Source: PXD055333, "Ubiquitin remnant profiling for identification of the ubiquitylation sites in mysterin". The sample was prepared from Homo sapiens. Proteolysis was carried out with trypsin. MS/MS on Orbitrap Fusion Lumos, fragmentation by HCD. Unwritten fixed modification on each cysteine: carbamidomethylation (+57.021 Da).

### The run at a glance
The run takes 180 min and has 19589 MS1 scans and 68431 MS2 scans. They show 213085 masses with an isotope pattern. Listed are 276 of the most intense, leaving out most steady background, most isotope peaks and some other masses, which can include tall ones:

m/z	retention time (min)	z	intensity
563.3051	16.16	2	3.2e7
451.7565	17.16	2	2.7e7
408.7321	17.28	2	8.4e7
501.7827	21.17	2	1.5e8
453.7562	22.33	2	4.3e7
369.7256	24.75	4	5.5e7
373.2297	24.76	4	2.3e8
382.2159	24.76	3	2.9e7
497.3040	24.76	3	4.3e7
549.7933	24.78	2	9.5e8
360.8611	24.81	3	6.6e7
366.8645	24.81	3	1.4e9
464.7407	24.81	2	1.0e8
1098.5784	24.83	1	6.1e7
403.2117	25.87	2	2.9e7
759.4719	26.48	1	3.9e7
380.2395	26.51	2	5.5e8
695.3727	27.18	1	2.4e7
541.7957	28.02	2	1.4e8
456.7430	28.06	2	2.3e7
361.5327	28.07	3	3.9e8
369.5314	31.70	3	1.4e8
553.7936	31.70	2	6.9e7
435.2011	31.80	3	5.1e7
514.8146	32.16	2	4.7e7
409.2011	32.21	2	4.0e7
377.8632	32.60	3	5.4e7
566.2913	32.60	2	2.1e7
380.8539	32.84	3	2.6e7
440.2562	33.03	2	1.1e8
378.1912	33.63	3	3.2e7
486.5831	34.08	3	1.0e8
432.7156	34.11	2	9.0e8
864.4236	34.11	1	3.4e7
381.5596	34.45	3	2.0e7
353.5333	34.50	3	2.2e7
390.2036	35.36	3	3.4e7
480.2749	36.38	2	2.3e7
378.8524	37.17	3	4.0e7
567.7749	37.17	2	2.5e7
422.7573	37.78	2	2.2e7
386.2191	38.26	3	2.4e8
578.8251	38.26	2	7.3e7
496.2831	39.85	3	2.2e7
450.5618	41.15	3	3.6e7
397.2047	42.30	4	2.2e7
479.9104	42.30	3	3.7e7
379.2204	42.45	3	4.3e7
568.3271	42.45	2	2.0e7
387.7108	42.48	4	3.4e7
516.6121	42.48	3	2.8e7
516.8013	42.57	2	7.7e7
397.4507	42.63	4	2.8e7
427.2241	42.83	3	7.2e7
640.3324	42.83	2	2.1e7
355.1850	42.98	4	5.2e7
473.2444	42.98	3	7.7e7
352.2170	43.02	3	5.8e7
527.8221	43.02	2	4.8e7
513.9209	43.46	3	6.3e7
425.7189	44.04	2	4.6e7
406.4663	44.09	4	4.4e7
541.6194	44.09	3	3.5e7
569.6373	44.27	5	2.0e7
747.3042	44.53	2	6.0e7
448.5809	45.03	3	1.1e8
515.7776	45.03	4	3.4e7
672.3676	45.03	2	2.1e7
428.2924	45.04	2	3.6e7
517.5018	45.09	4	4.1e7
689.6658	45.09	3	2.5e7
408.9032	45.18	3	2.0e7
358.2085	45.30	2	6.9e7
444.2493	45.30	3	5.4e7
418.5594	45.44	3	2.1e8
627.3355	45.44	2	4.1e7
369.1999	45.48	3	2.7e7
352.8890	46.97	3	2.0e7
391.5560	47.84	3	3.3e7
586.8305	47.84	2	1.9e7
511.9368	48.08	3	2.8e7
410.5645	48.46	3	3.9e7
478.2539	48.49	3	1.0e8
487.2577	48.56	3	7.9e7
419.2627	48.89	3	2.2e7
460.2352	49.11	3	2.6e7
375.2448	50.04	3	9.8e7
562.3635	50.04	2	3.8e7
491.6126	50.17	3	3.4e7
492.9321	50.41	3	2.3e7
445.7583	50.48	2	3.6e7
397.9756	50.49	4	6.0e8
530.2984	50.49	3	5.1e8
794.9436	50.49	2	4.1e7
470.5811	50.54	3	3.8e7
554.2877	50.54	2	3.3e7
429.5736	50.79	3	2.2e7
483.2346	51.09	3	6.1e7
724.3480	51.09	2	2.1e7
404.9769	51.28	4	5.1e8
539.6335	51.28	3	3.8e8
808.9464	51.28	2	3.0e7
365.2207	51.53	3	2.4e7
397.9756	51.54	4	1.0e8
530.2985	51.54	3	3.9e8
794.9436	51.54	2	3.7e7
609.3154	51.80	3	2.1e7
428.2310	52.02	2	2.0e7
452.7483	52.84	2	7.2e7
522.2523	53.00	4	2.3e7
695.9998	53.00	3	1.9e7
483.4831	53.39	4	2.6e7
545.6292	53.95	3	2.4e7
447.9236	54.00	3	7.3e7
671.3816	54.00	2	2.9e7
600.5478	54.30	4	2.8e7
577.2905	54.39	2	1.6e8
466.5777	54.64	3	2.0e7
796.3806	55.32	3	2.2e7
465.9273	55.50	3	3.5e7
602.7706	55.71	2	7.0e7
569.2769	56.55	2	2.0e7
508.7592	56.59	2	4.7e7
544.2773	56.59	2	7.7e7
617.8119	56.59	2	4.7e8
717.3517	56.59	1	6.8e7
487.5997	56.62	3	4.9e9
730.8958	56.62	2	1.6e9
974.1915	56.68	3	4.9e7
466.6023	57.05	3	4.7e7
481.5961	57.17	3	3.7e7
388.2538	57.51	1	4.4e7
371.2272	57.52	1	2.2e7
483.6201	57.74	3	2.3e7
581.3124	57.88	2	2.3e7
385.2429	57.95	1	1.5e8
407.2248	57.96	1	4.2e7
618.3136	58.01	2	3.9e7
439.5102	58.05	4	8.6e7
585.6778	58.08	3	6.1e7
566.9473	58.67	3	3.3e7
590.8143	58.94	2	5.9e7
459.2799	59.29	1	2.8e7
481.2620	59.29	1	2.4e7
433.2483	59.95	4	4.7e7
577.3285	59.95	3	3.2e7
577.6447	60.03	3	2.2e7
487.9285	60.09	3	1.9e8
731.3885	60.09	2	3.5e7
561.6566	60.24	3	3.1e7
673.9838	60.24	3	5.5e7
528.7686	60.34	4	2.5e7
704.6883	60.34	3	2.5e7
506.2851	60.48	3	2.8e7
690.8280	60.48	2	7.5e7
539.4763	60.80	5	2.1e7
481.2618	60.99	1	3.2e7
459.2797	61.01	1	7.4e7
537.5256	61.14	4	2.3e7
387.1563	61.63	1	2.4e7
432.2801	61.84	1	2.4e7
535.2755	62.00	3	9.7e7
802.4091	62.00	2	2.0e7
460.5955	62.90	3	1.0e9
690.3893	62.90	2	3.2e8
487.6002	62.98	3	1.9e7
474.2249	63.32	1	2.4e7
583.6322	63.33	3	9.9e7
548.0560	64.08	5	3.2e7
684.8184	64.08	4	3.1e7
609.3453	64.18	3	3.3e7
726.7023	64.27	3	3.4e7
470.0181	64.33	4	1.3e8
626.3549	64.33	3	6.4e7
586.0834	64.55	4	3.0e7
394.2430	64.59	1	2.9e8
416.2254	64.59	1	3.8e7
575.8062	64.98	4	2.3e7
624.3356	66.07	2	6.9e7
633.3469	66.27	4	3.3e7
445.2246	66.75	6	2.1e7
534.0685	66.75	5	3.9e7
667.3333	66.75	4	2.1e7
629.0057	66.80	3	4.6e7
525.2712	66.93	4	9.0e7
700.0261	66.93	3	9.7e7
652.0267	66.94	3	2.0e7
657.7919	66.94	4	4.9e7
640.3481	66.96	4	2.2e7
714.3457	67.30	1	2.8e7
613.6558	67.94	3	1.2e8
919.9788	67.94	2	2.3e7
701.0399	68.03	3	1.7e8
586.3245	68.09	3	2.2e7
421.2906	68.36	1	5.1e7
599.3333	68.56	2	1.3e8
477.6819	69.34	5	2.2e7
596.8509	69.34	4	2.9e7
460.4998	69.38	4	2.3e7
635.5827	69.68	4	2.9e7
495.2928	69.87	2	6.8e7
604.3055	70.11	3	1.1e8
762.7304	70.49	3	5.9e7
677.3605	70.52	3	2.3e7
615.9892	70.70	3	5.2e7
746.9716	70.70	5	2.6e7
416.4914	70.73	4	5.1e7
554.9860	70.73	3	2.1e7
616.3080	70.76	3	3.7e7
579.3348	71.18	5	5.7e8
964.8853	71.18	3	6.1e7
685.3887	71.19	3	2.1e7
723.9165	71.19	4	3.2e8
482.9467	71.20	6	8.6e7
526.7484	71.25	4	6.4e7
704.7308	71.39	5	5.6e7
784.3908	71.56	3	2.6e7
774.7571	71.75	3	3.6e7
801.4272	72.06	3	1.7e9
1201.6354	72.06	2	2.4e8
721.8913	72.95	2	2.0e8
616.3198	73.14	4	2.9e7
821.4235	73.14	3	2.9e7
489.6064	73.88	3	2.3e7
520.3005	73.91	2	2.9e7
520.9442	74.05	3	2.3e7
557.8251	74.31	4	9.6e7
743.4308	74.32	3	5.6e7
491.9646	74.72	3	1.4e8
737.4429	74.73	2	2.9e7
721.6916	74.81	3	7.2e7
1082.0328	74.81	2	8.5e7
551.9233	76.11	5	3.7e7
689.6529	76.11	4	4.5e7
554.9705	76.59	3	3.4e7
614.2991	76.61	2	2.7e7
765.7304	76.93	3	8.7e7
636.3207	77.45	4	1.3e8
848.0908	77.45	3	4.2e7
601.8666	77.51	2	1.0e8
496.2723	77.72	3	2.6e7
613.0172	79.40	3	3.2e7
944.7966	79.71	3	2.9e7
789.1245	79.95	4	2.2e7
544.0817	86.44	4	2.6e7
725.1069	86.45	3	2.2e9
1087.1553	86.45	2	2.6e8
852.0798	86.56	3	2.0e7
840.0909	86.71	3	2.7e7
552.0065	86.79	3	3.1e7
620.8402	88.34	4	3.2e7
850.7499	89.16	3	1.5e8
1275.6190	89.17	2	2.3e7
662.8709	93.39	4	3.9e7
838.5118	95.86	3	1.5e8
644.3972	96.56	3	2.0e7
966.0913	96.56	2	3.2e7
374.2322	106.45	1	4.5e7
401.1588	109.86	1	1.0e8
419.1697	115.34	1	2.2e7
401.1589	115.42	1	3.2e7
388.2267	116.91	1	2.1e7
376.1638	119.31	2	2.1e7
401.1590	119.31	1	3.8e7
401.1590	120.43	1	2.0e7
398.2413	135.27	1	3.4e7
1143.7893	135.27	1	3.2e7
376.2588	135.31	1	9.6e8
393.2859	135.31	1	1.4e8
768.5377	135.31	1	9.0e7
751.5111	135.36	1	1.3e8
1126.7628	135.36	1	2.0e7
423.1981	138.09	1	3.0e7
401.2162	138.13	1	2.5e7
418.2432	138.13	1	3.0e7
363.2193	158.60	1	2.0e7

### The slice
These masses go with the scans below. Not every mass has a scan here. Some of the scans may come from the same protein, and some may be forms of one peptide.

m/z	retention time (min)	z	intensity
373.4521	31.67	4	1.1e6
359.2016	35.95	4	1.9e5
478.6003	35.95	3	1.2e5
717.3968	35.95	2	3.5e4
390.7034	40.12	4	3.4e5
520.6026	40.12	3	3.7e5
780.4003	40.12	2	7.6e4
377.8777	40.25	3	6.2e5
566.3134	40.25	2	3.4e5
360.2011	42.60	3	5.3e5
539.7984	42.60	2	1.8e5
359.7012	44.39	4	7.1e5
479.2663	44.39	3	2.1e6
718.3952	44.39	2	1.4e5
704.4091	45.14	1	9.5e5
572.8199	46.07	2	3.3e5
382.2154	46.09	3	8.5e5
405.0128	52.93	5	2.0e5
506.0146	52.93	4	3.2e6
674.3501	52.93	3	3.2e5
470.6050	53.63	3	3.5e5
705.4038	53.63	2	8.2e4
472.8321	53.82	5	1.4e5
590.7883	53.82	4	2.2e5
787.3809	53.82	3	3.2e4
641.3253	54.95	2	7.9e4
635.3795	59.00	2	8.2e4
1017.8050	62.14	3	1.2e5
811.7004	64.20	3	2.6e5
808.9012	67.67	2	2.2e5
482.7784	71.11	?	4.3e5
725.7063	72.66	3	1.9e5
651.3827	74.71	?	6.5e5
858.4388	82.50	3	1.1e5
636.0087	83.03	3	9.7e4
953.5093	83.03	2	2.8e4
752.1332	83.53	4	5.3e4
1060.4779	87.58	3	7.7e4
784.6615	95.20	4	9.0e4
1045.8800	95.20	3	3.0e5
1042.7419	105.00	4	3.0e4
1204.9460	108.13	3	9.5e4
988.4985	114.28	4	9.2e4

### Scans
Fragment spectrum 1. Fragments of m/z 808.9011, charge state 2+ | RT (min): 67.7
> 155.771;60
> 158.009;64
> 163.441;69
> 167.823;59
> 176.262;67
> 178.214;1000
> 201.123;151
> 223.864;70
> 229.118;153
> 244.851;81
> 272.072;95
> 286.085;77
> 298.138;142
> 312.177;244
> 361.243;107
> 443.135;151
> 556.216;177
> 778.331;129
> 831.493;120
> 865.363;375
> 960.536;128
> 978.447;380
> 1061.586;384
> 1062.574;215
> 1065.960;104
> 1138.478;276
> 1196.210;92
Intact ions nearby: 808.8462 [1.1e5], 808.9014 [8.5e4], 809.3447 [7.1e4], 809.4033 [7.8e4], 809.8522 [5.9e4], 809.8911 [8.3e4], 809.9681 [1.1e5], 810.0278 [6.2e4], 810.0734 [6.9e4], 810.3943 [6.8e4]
Explained peaks:
| m/z | ion |
|---|---|
| 361.243 | y3 |
| 831.493 | y6 |
| 960.536 | y7 |
| 1061.586 | y8 |
| 272.072 | b2 |
| 443.135 | b4 |
| 556.216 | b5 |
Putative IDs:
1) [Gln->pyro-Glu]-QCGNLTEDLK[GG]TIK (0.98)
From: Kinesin-like protein KIF11 (KIF11, P52732)
Probable co-eluting peptide: DLSYCLSGMYDHR [z=2] - b2 229.118, y2 312.177, y6 778.331, y7 865.363, y8 978.447, y9 1138.478

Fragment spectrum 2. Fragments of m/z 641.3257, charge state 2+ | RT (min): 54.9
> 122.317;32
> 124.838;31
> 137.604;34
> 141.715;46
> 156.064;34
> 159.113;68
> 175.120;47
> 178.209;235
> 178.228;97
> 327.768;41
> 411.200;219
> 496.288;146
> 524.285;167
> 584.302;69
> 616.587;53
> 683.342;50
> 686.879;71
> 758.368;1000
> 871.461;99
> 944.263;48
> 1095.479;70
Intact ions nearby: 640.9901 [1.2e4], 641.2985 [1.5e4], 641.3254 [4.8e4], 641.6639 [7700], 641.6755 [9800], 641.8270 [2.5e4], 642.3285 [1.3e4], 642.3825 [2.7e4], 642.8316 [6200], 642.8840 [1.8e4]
Explained peaks:
| m/z | ion |
|---|---|
| 175.120 | y1 |
| 758.368 | y6 |
| 871.461 | y7 |
| 411.200 | b3 |
| 524.285 | b4 |
| 496.288 | a4 |
Putative IDs:
1) [Gln->pyro-Glu]-QGK[GG]IPDEELR (0.90)
From: Endophilin-A2 (SH3GL1, Q99961) (or a close relative)

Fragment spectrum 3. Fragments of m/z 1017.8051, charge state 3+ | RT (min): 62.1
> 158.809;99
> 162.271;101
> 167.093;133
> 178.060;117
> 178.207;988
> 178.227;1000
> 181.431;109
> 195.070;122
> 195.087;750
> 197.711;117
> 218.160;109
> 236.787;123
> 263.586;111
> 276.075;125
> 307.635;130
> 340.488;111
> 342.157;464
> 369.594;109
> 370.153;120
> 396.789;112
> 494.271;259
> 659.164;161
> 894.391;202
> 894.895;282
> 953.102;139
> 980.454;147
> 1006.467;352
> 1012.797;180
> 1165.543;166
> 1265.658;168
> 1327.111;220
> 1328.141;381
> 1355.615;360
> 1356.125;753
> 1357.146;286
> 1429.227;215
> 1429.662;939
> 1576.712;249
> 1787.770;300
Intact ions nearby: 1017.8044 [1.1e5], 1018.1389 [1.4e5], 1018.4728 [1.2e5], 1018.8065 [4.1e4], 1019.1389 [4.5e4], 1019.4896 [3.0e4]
Explained peaks:
| m/z | ion |
|---|---|
| 494.271 | y4 |
| 1787.770 | y16 |
| 894.391 | y16++ |
| 1327.111 | y24++ |
| 1355.615 | y25++ |
| 953.102 | y26+++ |
| 195.087 | b2 |
| 342.157 | b3 |
| 167.093 | a2 |
| 894.895 | y16++ isotope |
| 1356.125 | y25++ isotope |
Putative IDs:
1) GHFGPINSVAFHPDGK[GG]SYSSGGEDGYVR (0.60)
From: Eukaryotic translation initiation factor 3 subunit I (EIF3I, Q13347), if the peptide is right

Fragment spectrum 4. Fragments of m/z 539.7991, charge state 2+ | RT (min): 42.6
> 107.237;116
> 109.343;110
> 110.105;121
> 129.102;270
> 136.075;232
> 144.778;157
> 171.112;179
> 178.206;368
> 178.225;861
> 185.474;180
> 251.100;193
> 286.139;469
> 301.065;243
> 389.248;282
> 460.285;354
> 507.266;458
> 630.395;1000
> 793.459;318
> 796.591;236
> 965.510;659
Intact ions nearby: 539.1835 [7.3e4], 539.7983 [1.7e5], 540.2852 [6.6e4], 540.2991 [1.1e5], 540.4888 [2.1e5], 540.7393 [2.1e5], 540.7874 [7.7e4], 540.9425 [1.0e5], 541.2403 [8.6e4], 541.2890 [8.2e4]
Explained peaks:
| m/z | ion |
|---|---|
| 389.248 | y2 |
| 460.285 | y3 |
| 630.395 | y5 |
| 793.459 | y6 |
| 965.510 | y8 |
| 171.112 | b2 |
| 286.139 | b3 |
| 129.102 | y1-H2O |
| 136.075 | Imm-Y |
Putative IDs:
1) LGDYGLAK[GG]K (0.98)
From: Serine/threonine-protein kinase Nek9 (NEK9, Q8TD19)

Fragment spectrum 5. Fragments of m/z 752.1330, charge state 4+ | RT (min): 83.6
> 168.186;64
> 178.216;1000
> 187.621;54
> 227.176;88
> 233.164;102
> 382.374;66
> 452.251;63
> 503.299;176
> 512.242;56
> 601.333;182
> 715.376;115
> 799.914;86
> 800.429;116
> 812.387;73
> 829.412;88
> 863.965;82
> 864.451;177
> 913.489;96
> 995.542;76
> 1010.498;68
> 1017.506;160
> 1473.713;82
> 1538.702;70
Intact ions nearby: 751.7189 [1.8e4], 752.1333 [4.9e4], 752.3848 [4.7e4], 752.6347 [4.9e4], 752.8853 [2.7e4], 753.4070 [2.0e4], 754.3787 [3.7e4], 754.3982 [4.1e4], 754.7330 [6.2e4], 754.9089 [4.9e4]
Explained peaks:
| m/z | ion |
|---|---|
| 601.333 | y5 |
| 715.376 | y6 |
| 829.412 | y7 |
| 1017.506 | y9 |
| 503.299 | b3 |
| 799.914 | b13++ |
| 863.965 | b14++ |
| 913.489 | b15++ |
| 812.387 | y7-NH3 |
| 233.164 | a2 |
Putative IDs:
1) FIK[GG]PLSNAYHELAQVYSTNNPSELR (0.90)
From: COP9 signalosome complex subunit 3 (COPS3, Q9UNS2)

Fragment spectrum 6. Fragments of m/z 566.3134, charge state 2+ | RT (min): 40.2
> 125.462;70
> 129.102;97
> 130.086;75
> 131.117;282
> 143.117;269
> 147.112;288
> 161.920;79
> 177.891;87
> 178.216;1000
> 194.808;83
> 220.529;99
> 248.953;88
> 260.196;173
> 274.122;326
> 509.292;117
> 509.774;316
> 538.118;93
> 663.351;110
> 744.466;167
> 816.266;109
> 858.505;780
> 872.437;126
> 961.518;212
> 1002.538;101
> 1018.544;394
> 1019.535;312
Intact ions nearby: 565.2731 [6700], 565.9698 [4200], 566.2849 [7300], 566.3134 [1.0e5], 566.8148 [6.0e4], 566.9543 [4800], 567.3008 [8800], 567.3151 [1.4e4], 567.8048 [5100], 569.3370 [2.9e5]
Explained peaks:
| m/z | ion |
|---|---|
| 147.112 | y1 |
| 260.196 | y2 |
| 744.466 | y5 |
| 858.505 | y6 |
| 1018.544 | y7 |
| 509.774 | y7++ |
| 274.122 | b2 |
| 872.437 | b6 |
| 129.102 | y1-H2O |
| 130.086 | y1-NH3 |
Putative IDs:
1) LCNEK[GG]LLK (0.99)
From: RNA-binding protein RO60 (RO60, P10155)

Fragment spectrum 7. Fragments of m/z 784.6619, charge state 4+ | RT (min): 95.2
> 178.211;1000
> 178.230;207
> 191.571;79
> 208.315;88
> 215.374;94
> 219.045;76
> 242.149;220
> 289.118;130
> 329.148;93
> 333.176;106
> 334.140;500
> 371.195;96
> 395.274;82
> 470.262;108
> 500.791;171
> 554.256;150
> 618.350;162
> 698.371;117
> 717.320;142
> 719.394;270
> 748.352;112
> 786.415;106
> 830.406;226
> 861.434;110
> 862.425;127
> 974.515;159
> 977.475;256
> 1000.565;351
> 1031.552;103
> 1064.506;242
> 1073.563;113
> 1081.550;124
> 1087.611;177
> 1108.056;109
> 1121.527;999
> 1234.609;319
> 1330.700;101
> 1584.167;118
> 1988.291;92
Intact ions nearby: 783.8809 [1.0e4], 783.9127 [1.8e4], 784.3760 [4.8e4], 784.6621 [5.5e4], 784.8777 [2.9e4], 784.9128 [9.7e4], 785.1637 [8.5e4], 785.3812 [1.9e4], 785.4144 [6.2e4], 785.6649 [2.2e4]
Explained peaks:
| m/z | ion |
|---|---|
| 333.176 | y3 |
| 618.350 | y6 |
| 719.394 | y7 |
| 1000.565 | y10 |
| 500.791 | y10++ |
| 1087.611 | y11 |
| 1081.550 | y20++ |
| 242.149 | b2 |
| 371.195 | b3 |
| 470.262 | b4 |
| 698.371 | b6 |
| 861.434 | b7 |
| 974.515 | b8 |
| 786.415 | y14-NH3++ |
| 1108.056 | b19-H2O++ |
Putative IDs:
1) LQEVLDYLTNSASLQMK[GG]SPAITATLEGK (0.90)
From: NEDD8-activating enzyme E1 catalytic subunit (UBA3, Q8TBC4)
Probable co-eluting peptide: DAFLGSFLYEYSR [z=2] - b3 334.140, y4 554.256, y5 717.320, y6 830.406, y7 977.475, y8 1064.506, y9 1121.527, y10 1234.609

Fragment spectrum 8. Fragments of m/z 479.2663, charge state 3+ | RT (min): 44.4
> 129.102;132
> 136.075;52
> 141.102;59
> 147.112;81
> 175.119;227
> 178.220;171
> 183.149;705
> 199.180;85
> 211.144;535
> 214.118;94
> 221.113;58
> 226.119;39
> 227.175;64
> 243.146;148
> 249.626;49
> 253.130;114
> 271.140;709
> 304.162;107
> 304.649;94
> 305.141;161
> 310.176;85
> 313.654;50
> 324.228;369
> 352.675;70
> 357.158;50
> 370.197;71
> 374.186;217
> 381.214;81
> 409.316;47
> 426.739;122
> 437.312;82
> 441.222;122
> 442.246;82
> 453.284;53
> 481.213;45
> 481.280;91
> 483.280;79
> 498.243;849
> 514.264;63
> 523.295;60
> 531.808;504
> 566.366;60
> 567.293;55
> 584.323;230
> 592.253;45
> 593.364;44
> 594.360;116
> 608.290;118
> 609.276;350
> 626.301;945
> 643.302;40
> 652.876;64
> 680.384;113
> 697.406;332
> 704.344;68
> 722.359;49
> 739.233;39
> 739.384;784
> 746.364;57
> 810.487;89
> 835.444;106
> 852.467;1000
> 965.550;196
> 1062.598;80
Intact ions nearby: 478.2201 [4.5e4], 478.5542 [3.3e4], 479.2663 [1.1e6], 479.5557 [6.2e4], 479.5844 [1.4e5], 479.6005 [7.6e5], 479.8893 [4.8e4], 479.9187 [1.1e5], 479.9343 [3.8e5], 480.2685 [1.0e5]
Explained peaks:
| m/z | ion |
|---|---|
| 175.119 | y1 |
| 304.162 | y2 |
| 441.222 | y3 |
| 221.113 | y3++ |
| 498.243 | y4 |
| 249.626 | y4++ |
| 626.301 | y5 |
| 313.654 | y5++ |
| 739.384 | y6 |
| 370.197 | y6++ |
| 852.467 | y7 |
| 426.739 | y7++ |
| 965.550 | y8 |
| 483.280 | y8++ |
| 1062.598 | y9 |
| 531.808 | y9++ |
| 652.876 | y10++ |
| 374.186 | b2 |
| 584.323 | b4 |
| 697.406 | b5 |
| 810.487 | b6 |
| 481.213 | y4-NH3 |
| 608.290 | y5-H2O |
| 609.276 | y5-NH3 |
| 304.649 | y5-H2O++ |
| 305.141 | y5-NH3++ |
| 722.359 | y6-NH3 |
| 835.444 | y7-NH3 |
| 523.295 | y9-NH3++ |
| 357.158 | b2-NH3 |
| 567.293 | b4-NH3 |
| 680.384 | b5-NH3 |
| 183.149 | internal-PI-CO |
| 199.180 | internal-IL-CO |
| 211.144 | internal-PI |
| 227.175 | internal-IL |
| 324.228 | internal-PIL |
| 437.312 | internal-PILL |
| 453.284 | internal-K[GG]PI |
| 566.366 | internal-K[GG]PIL |
Putative IDs:
1) MK[GG]PILLQGHER (0.99)
From: Eukaryotic translation initiation factor 3 subunit I (EIF3I, Q13347)

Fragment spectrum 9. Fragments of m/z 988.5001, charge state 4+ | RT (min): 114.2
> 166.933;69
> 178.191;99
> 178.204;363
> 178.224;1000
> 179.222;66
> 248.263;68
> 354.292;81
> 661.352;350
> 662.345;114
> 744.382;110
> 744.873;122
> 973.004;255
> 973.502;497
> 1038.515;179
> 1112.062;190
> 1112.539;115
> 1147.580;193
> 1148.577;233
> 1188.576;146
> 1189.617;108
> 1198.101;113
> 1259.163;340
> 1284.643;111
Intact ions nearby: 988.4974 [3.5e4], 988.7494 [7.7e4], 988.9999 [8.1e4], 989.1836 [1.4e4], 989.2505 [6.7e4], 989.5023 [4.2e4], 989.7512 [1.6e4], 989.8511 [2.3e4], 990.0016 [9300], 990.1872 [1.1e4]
Explained peaks:
| m/z | ion |
|---|---|
| 661.352 | y7 |
| 1147.580 | y12 |
| 973.004 | y18++ |
| 1038.515 | y19++ |
| 1112.062 | y20++ |
| 1188.576 | b11 |
| 1284.643 | b12-NH3 |
| 973.502 | y18++ isotope |
| 1148.577 | y12 isotope |
Putative IDs:
1) TGCVDLTITNLLEGAVAFMPEDITK[GG]GTQSLPTASASK (0.60)
From: Lipid droplet-regulating VLDL assembly factor AUP1 (AUP1, Q9Y679), if the peptide is right

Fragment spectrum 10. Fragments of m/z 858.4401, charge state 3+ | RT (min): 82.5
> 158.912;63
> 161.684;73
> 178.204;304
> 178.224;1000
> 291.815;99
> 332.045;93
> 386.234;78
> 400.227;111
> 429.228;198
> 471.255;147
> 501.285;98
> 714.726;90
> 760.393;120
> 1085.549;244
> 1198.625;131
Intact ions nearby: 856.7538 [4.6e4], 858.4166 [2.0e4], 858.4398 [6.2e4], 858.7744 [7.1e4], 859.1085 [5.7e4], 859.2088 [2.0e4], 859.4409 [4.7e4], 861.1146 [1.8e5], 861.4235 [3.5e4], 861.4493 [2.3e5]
Explained peaks:
| m/z | ion |
|---|---|
| 400.227 | y3 |
| 501.285 | y4 |
| 760.393 | y7 |
| 429.228 | y8++ |
| 1085.549 | y10 |
| 1198.625 | y11 |
| 471.255 | internal-DLK[GG] |
Putative IDs:
1) LNCFLEQDLK[GG]LDIPTGTTPQR (0.90)
From: Kinesin-like protein KIF11 (KIF11, P52732)

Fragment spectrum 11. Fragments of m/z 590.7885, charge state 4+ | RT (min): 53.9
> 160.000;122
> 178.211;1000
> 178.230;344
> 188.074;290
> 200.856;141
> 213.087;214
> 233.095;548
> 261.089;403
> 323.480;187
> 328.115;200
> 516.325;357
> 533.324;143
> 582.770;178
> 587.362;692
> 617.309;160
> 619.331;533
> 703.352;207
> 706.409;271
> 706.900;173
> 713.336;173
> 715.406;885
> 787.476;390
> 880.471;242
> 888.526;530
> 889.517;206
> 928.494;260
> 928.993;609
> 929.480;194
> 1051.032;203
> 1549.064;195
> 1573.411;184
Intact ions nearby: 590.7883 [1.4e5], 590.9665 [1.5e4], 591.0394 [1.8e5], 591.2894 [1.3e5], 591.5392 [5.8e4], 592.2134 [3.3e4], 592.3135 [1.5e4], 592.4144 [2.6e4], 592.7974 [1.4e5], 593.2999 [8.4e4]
Explained peaks:
| m/z | ion |
|---|---|
| 516.325 | y3 |
| 587.362 | y4 |
| 787.476 | y6 |
| 888.526 | y7 |
| 715.406 | y12++ |
| 928.494 | y16++ |
| 619.331 | y16+++ |
| 261.089 | b2 |
| 233.095 | a2 |
| 213.087 | internal-DP |
| 328.115 | internal-DPD |
Putative IDs:
1) MEEDPDDVPHGHITSLAVK[GG]R (0.90)
From: N-alpha-acetyltransferase 10 (NAA10, P41227)

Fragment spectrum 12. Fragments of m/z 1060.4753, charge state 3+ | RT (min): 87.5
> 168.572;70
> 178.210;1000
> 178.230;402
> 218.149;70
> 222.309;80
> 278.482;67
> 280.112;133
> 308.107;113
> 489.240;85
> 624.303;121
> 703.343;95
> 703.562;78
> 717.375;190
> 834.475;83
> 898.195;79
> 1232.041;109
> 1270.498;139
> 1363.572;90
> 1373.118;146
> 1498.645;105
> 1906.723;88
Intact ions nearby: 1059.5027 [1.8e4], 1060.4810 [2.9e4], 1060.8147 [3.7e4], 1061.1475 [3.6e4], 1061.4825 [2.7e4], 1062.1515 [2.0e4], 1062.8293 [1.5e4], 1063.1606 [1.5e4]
Explained peaks:
| m/z | ion |
|---|---|
| 218.149 | y2 |
| 624.303 | y6 |
| 1498.645 | y12 |
| 1232.041 | y20++ |
| 308.107 | b2 |
| 717.375 | b6 |
| 489.240 | b8++ |
| 280.112 | a2 |
Putative IDs:
1) CFKPALPYLDVDMMDICK[GG]EN[Deamidated]GAYDAK (0.60)
From: COP9 signalosome complex subunit 3 (COPS3, Q9UNS2), if the peptide is right

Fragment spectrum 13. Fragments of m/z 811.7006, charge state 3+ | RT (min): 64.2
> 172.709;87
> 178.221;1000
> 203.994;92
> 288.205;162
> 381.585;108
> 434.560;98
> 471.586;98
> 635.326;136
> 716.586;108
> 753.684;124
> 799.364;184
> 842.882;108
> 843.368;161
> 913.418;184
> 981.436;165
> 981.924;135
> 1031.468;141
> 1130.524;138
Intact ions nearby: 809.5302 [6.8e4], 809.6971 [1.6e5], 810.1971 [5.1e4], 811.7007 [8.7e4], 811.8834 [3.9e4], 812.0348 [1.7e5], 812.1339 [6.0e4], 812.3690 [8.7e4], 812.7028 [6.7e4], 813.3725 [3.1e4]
Explained peaks:
| m/z | ion |
|---|---|
| 288.205 | y2 |
| 635.326 | y5 |
| 913.418 | y7 |
| 799.364 | y12++ |
| 842.882 | y13++ |
| 981.436 | y15++ |
| 753.684 | y18+++ |
Putative IDs:
1) SSPTVYNSPTDK[GG]EDYMTDLR (0.90)
From: Transmembrane protein 209 (TMEM209, Q96SK2)

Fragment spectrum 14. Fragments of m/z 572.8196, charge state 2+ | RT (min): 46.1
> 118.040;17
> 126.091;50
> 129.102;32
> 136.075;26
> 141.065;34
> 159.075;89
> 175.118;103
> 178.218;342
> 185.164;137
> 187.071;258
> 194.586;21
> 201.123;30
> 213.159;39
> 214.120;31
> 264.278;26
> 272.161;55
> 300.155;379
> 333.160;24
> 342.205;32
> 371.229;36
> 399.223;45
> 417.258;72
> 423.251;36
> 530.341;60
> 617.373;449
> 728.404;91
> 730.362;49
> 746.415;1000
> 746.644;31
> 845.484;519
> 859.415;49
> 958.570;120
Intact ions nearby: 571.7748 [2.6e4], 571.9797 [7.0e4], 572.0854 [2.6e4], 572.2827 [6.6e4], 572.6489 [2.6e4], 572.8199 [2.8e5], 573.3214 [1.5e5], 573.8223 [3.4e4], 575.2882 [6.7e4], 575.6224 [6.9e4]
Explained peaks:
| m/z | ion |
|---|---|
| 175.118 | y1 |
| 417.258 | y2 |
| 530.341 | y3 |
| 617.373 | y4 |
| 746.415 | y5 |
| 845.484 | y6 |
| 423.251 | y6++ |
| 958.570 | y7 |
| 187.071 | b2 |
| 300.155 | b3 |
| 399.223 | b4 |
| 728.404 | y5-H2O |
| 159.075 | a2 |
| 272.161 | a3 |
| 371.229 | a4 |
| 185.164 | internal-LV-CO |
| 201.123 | internal-SL |
| 213.159 | internal-LV |
| 342.205 | internal-ELV |
Putative IDs:
1) GELVESLK[GG]R (0.99)
From: Lipid droplet-regulating VLDL assembly factor AUP1 (AUP1, Q9Y679)

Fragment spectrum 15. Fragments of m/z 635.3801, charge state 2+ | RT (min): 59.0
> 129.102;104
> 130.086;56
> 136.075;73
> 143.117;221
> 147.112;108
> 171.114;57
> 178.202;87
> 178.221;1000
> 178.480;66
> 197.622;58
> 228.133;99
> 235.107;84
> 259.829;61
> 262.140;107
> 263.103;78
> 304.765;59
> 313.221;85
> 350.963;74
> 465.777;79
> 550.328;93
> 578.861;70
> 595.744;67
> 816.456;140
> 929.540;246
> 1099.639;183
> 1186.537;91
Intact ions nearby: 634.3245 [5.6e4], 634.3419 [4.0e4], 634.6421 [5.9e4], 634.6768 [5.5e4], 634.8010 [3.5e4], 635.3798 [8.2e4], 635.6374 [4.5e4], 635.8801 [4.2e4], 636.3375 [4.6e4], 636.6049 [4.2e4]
Explained peaks:
| m/z | ion |
|---|---|
| 147.112 | y1 |
| 262.140 | y2 |
| 816.456 | y6 |
| 929.540 | y7 |
| 1099.639 | y9 |
| 550.328 | y9++ |
| 171.114 | b2 |
| 228.133 | b3 |
| 129.102 | y1-H2O |
| 130.086 | y1-NH3 |
| 143.117 | a2 |
Putative IDs:
1) GIGILK[GG]QAIDK (0.99)
From: COP9 signalosome complex subunit 3 (COPS3, Q9UNS2)

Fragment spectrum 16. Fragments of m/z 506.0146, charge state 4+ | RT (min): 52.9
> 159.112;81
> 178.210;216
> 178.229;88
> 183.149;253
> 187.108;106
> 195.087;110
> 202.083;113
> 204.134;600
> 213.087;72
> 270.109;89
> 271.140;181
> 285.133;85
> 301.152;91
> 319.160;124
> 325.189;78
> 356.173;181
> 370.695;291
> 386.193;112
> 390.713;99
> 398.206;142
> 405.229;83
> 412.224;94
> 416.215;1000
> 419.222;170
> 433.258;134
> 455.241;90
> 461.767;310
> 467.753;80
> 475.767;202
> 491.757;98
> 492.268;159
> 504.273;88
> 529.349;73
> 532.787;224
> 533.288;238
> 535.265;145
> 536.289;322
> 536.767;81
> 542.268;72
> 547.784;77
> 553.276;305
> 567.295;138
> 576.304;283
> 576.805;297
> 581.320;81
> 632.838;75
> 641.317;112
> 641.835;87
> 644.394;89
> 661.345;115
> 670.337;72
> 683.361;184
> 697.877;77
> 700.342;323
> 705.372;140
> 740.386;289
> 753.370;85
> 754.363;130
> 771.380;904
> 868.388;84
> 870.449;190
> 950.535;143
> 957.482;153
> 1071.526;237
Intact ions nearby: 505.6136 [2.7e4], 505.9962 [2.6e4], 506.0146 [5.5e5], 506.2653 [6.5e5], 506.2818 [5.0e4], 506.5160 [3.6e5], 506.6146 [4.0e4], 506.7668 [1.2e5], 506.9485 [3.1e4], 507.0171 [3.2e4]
Explained peaks:
| m/z | ion |
|---|---|
| 204.134 | y2 |
| 319.160 | y3 |
| 416.215 | y4 |
| 553.276 | y5 |
| 700.342 | y6 |
| 771.380 | y7 |
| 386.193 | y7++ |
| 870.449 | y8 |
| 957.482 | y9 |
| 1071.526 | y10 |
| 536.289 | b4 |
| 683.361 | b5 |
| 740.386 | b6 |
| 370.695 | b6++ |
| 419.222 | b7++ |
| 950.535 | b8 |
| 475.767 | b8++ |
| 532.787 | b9++ |
| 576.304 | b10++ |
| 661.345 | b12++ |
| 187.108 | y2-NH3 |
| 301.152 | y3-H2O |
| 398.206 | y4-H2O |
| 535.265 | y5-H2O |
| 753.370 | y7-H2O |
| 754.363 | y7-NH3 |
| 325.189 | b2-NH3 |
| 567.295 | b10-H2O++ |
| 195.087 | internal-GH |
| 202.083 | internal-NS |
| 213.087 | internal-PD |
| 270.109 | internal-PDG |
| 285.133 | internal-HF |
| 356.173 | internal-AFH |
| 455.241 | internal-VAFH |
| 533.288 | b9++ isotope |
| 576.805 | b10++ isotope |
Putative IDs:
1) VK[GG]GHFGPINSVAFHPDGK (0.99)
From: Eukaryotic translation initiation factor 3 subunit I (EIF3I, Q13347)

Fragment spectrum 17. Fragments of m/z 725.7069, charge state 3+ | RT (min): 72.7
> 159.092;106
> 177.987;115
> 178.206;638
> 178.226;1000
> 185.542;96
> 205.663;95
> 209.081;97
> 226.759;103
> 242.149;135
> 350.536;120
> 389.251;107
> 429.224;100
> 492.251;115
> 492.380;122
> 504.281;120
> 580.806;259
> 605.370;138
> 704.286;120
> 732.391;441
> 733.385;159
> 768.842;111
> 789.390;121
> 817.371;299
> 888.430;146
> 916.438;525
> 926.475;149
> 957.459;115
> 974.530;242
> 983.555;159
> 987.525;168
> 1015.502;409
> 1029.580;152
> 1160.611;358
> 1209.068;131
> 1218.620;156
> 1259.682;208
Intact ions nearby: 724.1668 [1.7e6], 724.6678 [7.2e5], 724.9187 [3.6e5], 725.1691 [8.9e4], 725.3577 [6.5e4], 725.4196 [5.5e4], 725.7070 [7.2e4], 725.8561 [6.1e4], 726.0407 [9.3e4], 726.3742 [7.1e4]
Explained peaks:
| m/z | ion |
|---|---|
| 389.251 | y3 |
| 504.281 | y4 |
| 732.391 | y6 |
| 974.530 | y7 |
| 1160.611 | y8 |
| 580.806 | y8++ |
| 1259.682 | y9 |
| 704.286 | b6 |
| 817.371 | b7 |
| 916.438 | b8 |
| 1015.502 | b9 |
| 429.224 | internal-WK[GG] |
| 159.092 | Imm-W |
Putative IDs:
1) RTEDDSLVVWK[GG]EVDLTR (0.99)
From: Serine/threonine-protein kinase Nek9 (NEK9, Q8TD19)

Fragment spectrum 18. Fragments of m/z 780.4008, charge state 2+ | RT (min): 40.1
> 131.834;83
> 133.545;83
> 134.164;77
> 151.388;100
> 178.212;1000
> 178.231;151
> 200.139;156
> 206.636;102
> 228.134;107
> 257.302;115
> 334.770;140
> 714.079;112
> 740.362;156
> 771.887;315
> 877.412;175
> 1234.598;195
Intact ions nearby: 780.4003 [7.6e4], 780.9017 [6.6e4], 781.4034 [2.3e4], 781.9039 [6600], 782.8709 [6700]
Explained peaks:
| m/z | ion |
|---|---|
| 740.362 | y6 |
| 877.412 | y7 |
| 228.134 | b2 |
| 200.139 | a2 |
| 771.887 | precursor-NH3++ |
Putative IDs:
1) NLVNK[GG]HSETFTR (0.90)
From: COP9 signalosome complex subunit 3 (COPS3, Q9UNS2)

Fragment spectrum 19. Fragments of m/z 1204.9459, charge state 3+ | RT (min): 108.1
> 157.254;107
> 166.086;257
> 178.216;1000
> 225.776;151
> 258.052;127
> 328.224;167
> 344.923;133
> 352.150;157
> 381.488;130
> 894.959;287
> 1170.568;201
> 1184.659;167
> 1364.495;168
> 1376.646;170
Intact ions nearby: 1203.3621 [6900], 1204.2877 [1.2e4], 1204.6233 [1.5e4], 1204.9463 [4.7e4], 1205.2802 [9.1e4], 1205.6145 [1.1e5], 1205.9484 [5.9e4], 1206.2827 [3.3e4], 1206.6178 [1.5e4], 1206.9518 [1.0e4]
Explained peaks:
| m/z | ion |
|---|---|
| 166.086 | y1 |
| 352.150 | y3 |
| 328.224 | b3 |
| 1184.659 | b11 |
Putative IDs:
1) IITITGTQDQIQNAQYLLQNSVK[GG]QYADVEGF (0.60)
From: Isoform 2 of Heterogeneous nuclear ribonucleoprotein K (HNRNPK, P61978-2) (or a close relative), if the peptide is right

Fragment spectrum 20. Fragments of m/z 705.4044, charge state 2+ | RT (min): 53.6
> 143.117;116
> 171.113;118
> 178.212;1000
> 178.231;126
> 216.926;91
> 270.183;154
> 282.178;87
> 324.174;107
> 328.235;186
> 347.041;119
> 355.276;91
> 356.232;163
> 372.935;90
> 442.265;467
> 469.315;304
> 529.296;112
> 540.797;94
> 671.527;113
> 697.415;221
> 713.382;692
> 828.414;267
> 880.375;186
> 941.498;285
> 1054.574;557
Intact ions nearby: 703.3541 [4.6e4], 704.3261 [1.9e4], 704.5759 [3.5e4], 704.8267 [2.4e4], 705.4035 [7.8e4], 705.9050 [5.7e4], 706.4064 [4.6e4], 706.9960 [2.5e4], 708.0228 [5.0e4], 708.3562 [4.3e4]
Explained peaks:
| m/z | ion |
|---|---|
| 442.265 | y4 |
| 529.296 | y5 |
| 713.382 | y7 |
| 828.414 | y8 |
| 941.498 | y9 |
| 1054.574 | y10 |
| 356.232 | b2 |
| 469.315 | b3 |
| 697.415 | b5 |
| 328.235 | a2 |
Putative IDs:
1) K[GG]LLLDPSSPPTK (0.99)
From: Ragulator complex protein LAMTOR1 (LAMTOR1, Q6IAA8)

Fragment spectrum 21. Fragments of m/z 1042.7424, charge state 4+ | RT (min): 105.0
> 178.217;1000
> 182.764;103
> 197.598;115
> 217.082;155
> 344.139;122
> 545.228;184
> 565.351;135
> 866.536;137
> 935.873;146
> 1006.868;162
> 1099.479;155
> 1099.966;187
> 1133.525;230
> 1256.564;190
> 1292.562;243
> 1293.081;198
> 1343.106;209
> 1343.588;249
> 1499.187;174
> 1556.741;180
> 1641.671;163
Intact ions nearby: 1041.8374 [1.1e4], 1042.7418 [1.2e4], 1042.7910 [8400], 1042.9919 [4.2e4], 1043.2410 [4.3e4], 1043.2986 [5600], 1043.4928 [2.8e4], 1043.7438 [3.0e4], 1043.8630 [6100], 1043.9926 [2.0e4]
Explained peaks:
| m/z | ion |
|---|---|
| 1641.671 | y13 |
| 935.873 | y16++ |
| 1099.479 | y19++ |
| 1256.564 | y22++ |
| 1499.187 | y26++ |
| 217.082 | b2 |
| 545.228 | b5 |
Putative IDs:
1) TDEQALLSSILAK[GG]TASNIIDVSAADSQGMEQHEYM[Oxidation]DR (0.30)
2) TDEQALLSSILAK[GG]TASNIIDVSAADSQGM[Oxidation]EQHEYMDR (0.30)
Positional isomers that this scan does not fully resolve.
From: Ragulator complex protein LAMTOR1 (LAMTOR1, Q6IAA8), if the peptide is right

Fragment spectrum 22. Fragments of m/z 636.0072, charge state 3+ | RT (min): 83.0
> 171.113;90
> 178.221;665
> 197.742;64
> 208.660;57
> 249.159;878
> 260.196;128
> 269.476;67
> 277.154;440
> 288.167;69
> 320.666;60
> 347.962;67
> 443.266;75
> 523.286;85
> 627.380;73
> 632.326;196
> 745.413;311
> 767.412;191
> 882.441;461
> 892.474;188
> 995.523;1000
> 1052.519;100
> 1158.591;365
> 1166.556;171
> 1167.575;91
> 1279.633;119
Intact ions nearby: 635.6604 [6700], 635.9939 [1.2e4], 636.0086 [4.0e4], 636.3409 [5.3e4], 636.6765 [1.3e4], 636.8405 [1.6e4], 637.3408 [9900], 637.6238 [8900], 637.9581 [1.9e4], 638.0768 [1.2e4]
Explained peaks:
| m/z | ion |
|---|---|
| 260.196 | y2 |
| 632.326 | y5 |
| 745.413 | y6 |
| 892.474 | y7 |
| 1052.519 | y8 |
| 1166.556 | y9 |
| 1279.633 | y10 |
| 171.113 | b2 |
| 627.380 | b5 |
Putative IDs:
1) IGLTK[GG]LNCFLEQDLK (0.99)
From: Kinesin-like protein KIF11 (KIF11, P52732)

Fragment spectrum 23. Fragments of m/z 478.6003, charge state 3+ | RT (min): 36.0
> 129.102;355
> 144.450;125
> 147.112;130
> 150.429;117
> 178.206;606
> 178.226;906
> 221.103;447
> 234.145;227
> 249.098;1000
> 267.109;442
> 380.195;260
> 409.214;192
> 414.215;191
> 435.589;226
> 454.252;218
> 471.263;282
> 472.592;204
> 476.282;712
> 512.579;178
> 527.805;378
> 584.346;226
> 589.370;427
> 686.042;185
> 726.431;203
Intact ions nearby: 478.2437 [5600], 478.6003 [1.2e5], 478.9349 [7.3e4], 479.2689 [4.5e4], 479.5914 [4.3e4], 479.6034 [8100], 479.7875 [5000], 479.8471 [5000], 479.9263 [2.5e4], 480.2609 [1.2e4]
Explained peaks:
| m/z | ion |
|---|---|
| 147.112 | y1 |
| 234.145 | y2 |
| 476.282 | y3 |
| 589.370 | y4 |
| 726.431 | y5 |
| 471.263 | y7++ |
| 527.805 | y8++ |
| 584.346 | y9++ |
| 435.589 | y10+++ |
| 267.109 | b2 |
| 380.195 | b3 |
| 129.102 | y1-H2O |
| 249.098 | b2-H2O |
| 414.215 | b7-H2O++ |
| 472.592 | precursor-H2O+++ |
Putative IDs:
1) EHLLTNHLK[GG]SK (0.99)
From: RNA-binding protein RO60 (RO60, P10155)

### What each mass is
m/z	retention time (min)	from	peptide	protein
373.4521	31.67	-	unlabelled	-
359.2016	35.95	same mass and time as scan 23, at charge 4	EHLLTNHLK[GG]SK	RO60
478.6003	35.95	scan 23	EHLLTNHLK[GG]SK	RO60
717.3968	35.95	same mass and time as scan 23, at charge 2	EHLLTNHLK[GG]SK	RO60
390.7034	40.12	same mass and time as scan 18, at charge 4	NLVNK[GG]HSETFTR	COPS3
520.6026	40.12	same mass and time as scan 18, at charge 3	NLVNK[GG]HSETFTR	COPS3
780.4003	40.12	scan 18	NLVNK[GG]HSETFTR	COPS3
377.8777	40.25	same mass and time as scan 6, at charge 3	LCNEK[GG]LLK	RO60
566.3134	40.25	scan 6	LCNEK[GG]LLK	RO60
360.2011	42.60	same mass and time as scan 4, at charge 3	LGDYGLAK[GG]K	NEK9
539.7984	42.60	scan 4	LGDYGLAK[GG]K	NEK9
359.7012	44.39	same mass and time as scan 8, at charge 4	MK[GG]PILLQGHER	EIF3I
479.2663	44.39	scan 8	MK[GG]PILLQGHER	EIF3I
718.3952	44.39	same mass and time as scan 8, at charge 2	MK[GG]PILLQGHER	EIF3I
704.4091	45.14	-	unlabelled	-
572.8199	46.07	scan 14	GELVESLK[GG]R	AUP1
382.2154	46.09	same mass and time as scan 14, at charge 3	GELVESLK[GG]R	AUP1
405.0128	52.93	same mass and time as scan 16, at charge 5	VK[GG]GHFGPINSVAFHPDGK	EIF3I
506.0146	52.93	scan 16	VK[GG]GHFGPINSVAFHPDGK	EIF3I
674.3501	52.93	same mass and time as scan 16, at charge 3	VK[GG]GHFGPINSVAFHPDGK	EIF3I
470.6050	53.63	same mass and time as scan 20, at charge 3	K[GG]LLLDPSSPPTK	LAMTOR1
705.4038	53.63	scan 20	K[GG]LLLDPSSPPTK	LAMTOR1
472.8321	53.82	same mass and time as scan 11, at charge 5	MEEDPDDVPHGHITSLAVK[GG]R	NAA10
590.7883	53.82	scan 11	MEEDPDDVPHGHITSLAVK[GG]R	NAA10
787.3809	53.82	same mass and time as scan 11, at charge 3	MEEDPDDVPHGHITSLAVK[GG]R	NAA10
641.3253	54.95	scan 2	[Gln->pyro-Glu]-QGK[GG]IPDEELR	SH3GL1 (or a close relative)
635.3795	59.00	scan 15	GIGILK[GG]QAIDK	COPS3
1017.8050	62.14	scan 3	GHFGPINSVAFHPDGK[GG]SYSSGGEDGYVR (uncertain)	EIF3I, if the peptide is right
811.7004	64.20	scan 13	SSPTVYNSPTDK[GG]EDYMTDLR	TMEM209
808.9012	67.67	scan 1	[Gln->pyro-Glu]-QCGNLTEDLK[GG]TIK	KIF11
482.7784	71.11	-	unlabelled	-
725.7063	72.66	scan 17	RTEDDSLVVWK[GG]EVDLTR	NEK9
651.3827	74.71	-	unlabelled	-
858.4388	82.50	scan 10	LNCFLEQDLK[GG]LDIPTGTTPQR	KIF11
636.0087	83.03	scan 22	IGLTK[GG]LNCFLEQDLK	KIF11
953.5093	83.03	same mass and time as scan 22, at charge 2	IGLTK[GG]LNCFLEQDLK	KIF11
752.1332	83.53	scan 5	FIK[GG]PLSNAYHELAQVYSTNNPSELR	COPS3
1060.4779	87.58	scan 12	CFKPALPYLDVDMMDICK[GG]EN[Deamidated]GAYDAK (uncertain)	COPS3, if the peptide is right
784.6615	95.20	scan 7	LQEVLDYLTNSASLQMK[GG]SPAITATLEGK	UBA3
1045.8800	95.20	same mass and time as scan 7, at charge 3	LQEVLDYLTNSASLQMK[GG]SPAITATLEGK	UBA3
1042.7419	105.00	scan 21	TDEQALLSSILAK[GG]TASNIIDVSAADSQGMEQHEYM[Oxidation]DR (only a guess)	LAMTOR1, if the peptide is right
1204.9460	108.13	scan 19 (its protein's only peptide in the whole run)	IITITGTQDQIQNAQYLLQNSVK[GG]QYADVEGF (uncertain)	HNRNPK (or a close relative), if the peptide is right (rests on one peptide)
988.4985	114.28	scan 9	TGCVDLTITNLLEGAVAFMPEDITK[GG]GTQSLPTASASK (uncertain)	AUP1, if the peptide is right

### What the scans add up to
- Scans 1, 10 and 22: 3 peptides of Kinesin-like protein KIF11 (KIF11, P52732). These scans cover residues 703-715 and 904-929 of its 1056 residues.
- Scans 4 and 17: 2 peptides of Serine/threonine-protein kinase Nek9 (NEK9, Q8TD19). These scans cover residues 71-87 and 192-200 of its 979 residues.
- Scans 5, 15 and 18: 3 peptides of COP9 signalosome complex subunit 3 (COPS3, Q9UNS2). These scans cover residues 120-130 and 252-288 of its 423 residues. Scan 12 may belong here too.
- Scans 6 and 23: 2 peptides of RNA-binding protein RO60 (RO60, P10155). These scans cover residues 256-266 and 308-315 of its 538 residues.
- Scans 8 and 16: 2 peptides of Eukaryotic translation initiation factor 3 subunit I (EIF3I, Q13347). These scans cover residues 1-11 and 281-298 of its 325 residues. Scan 3 may belong here too.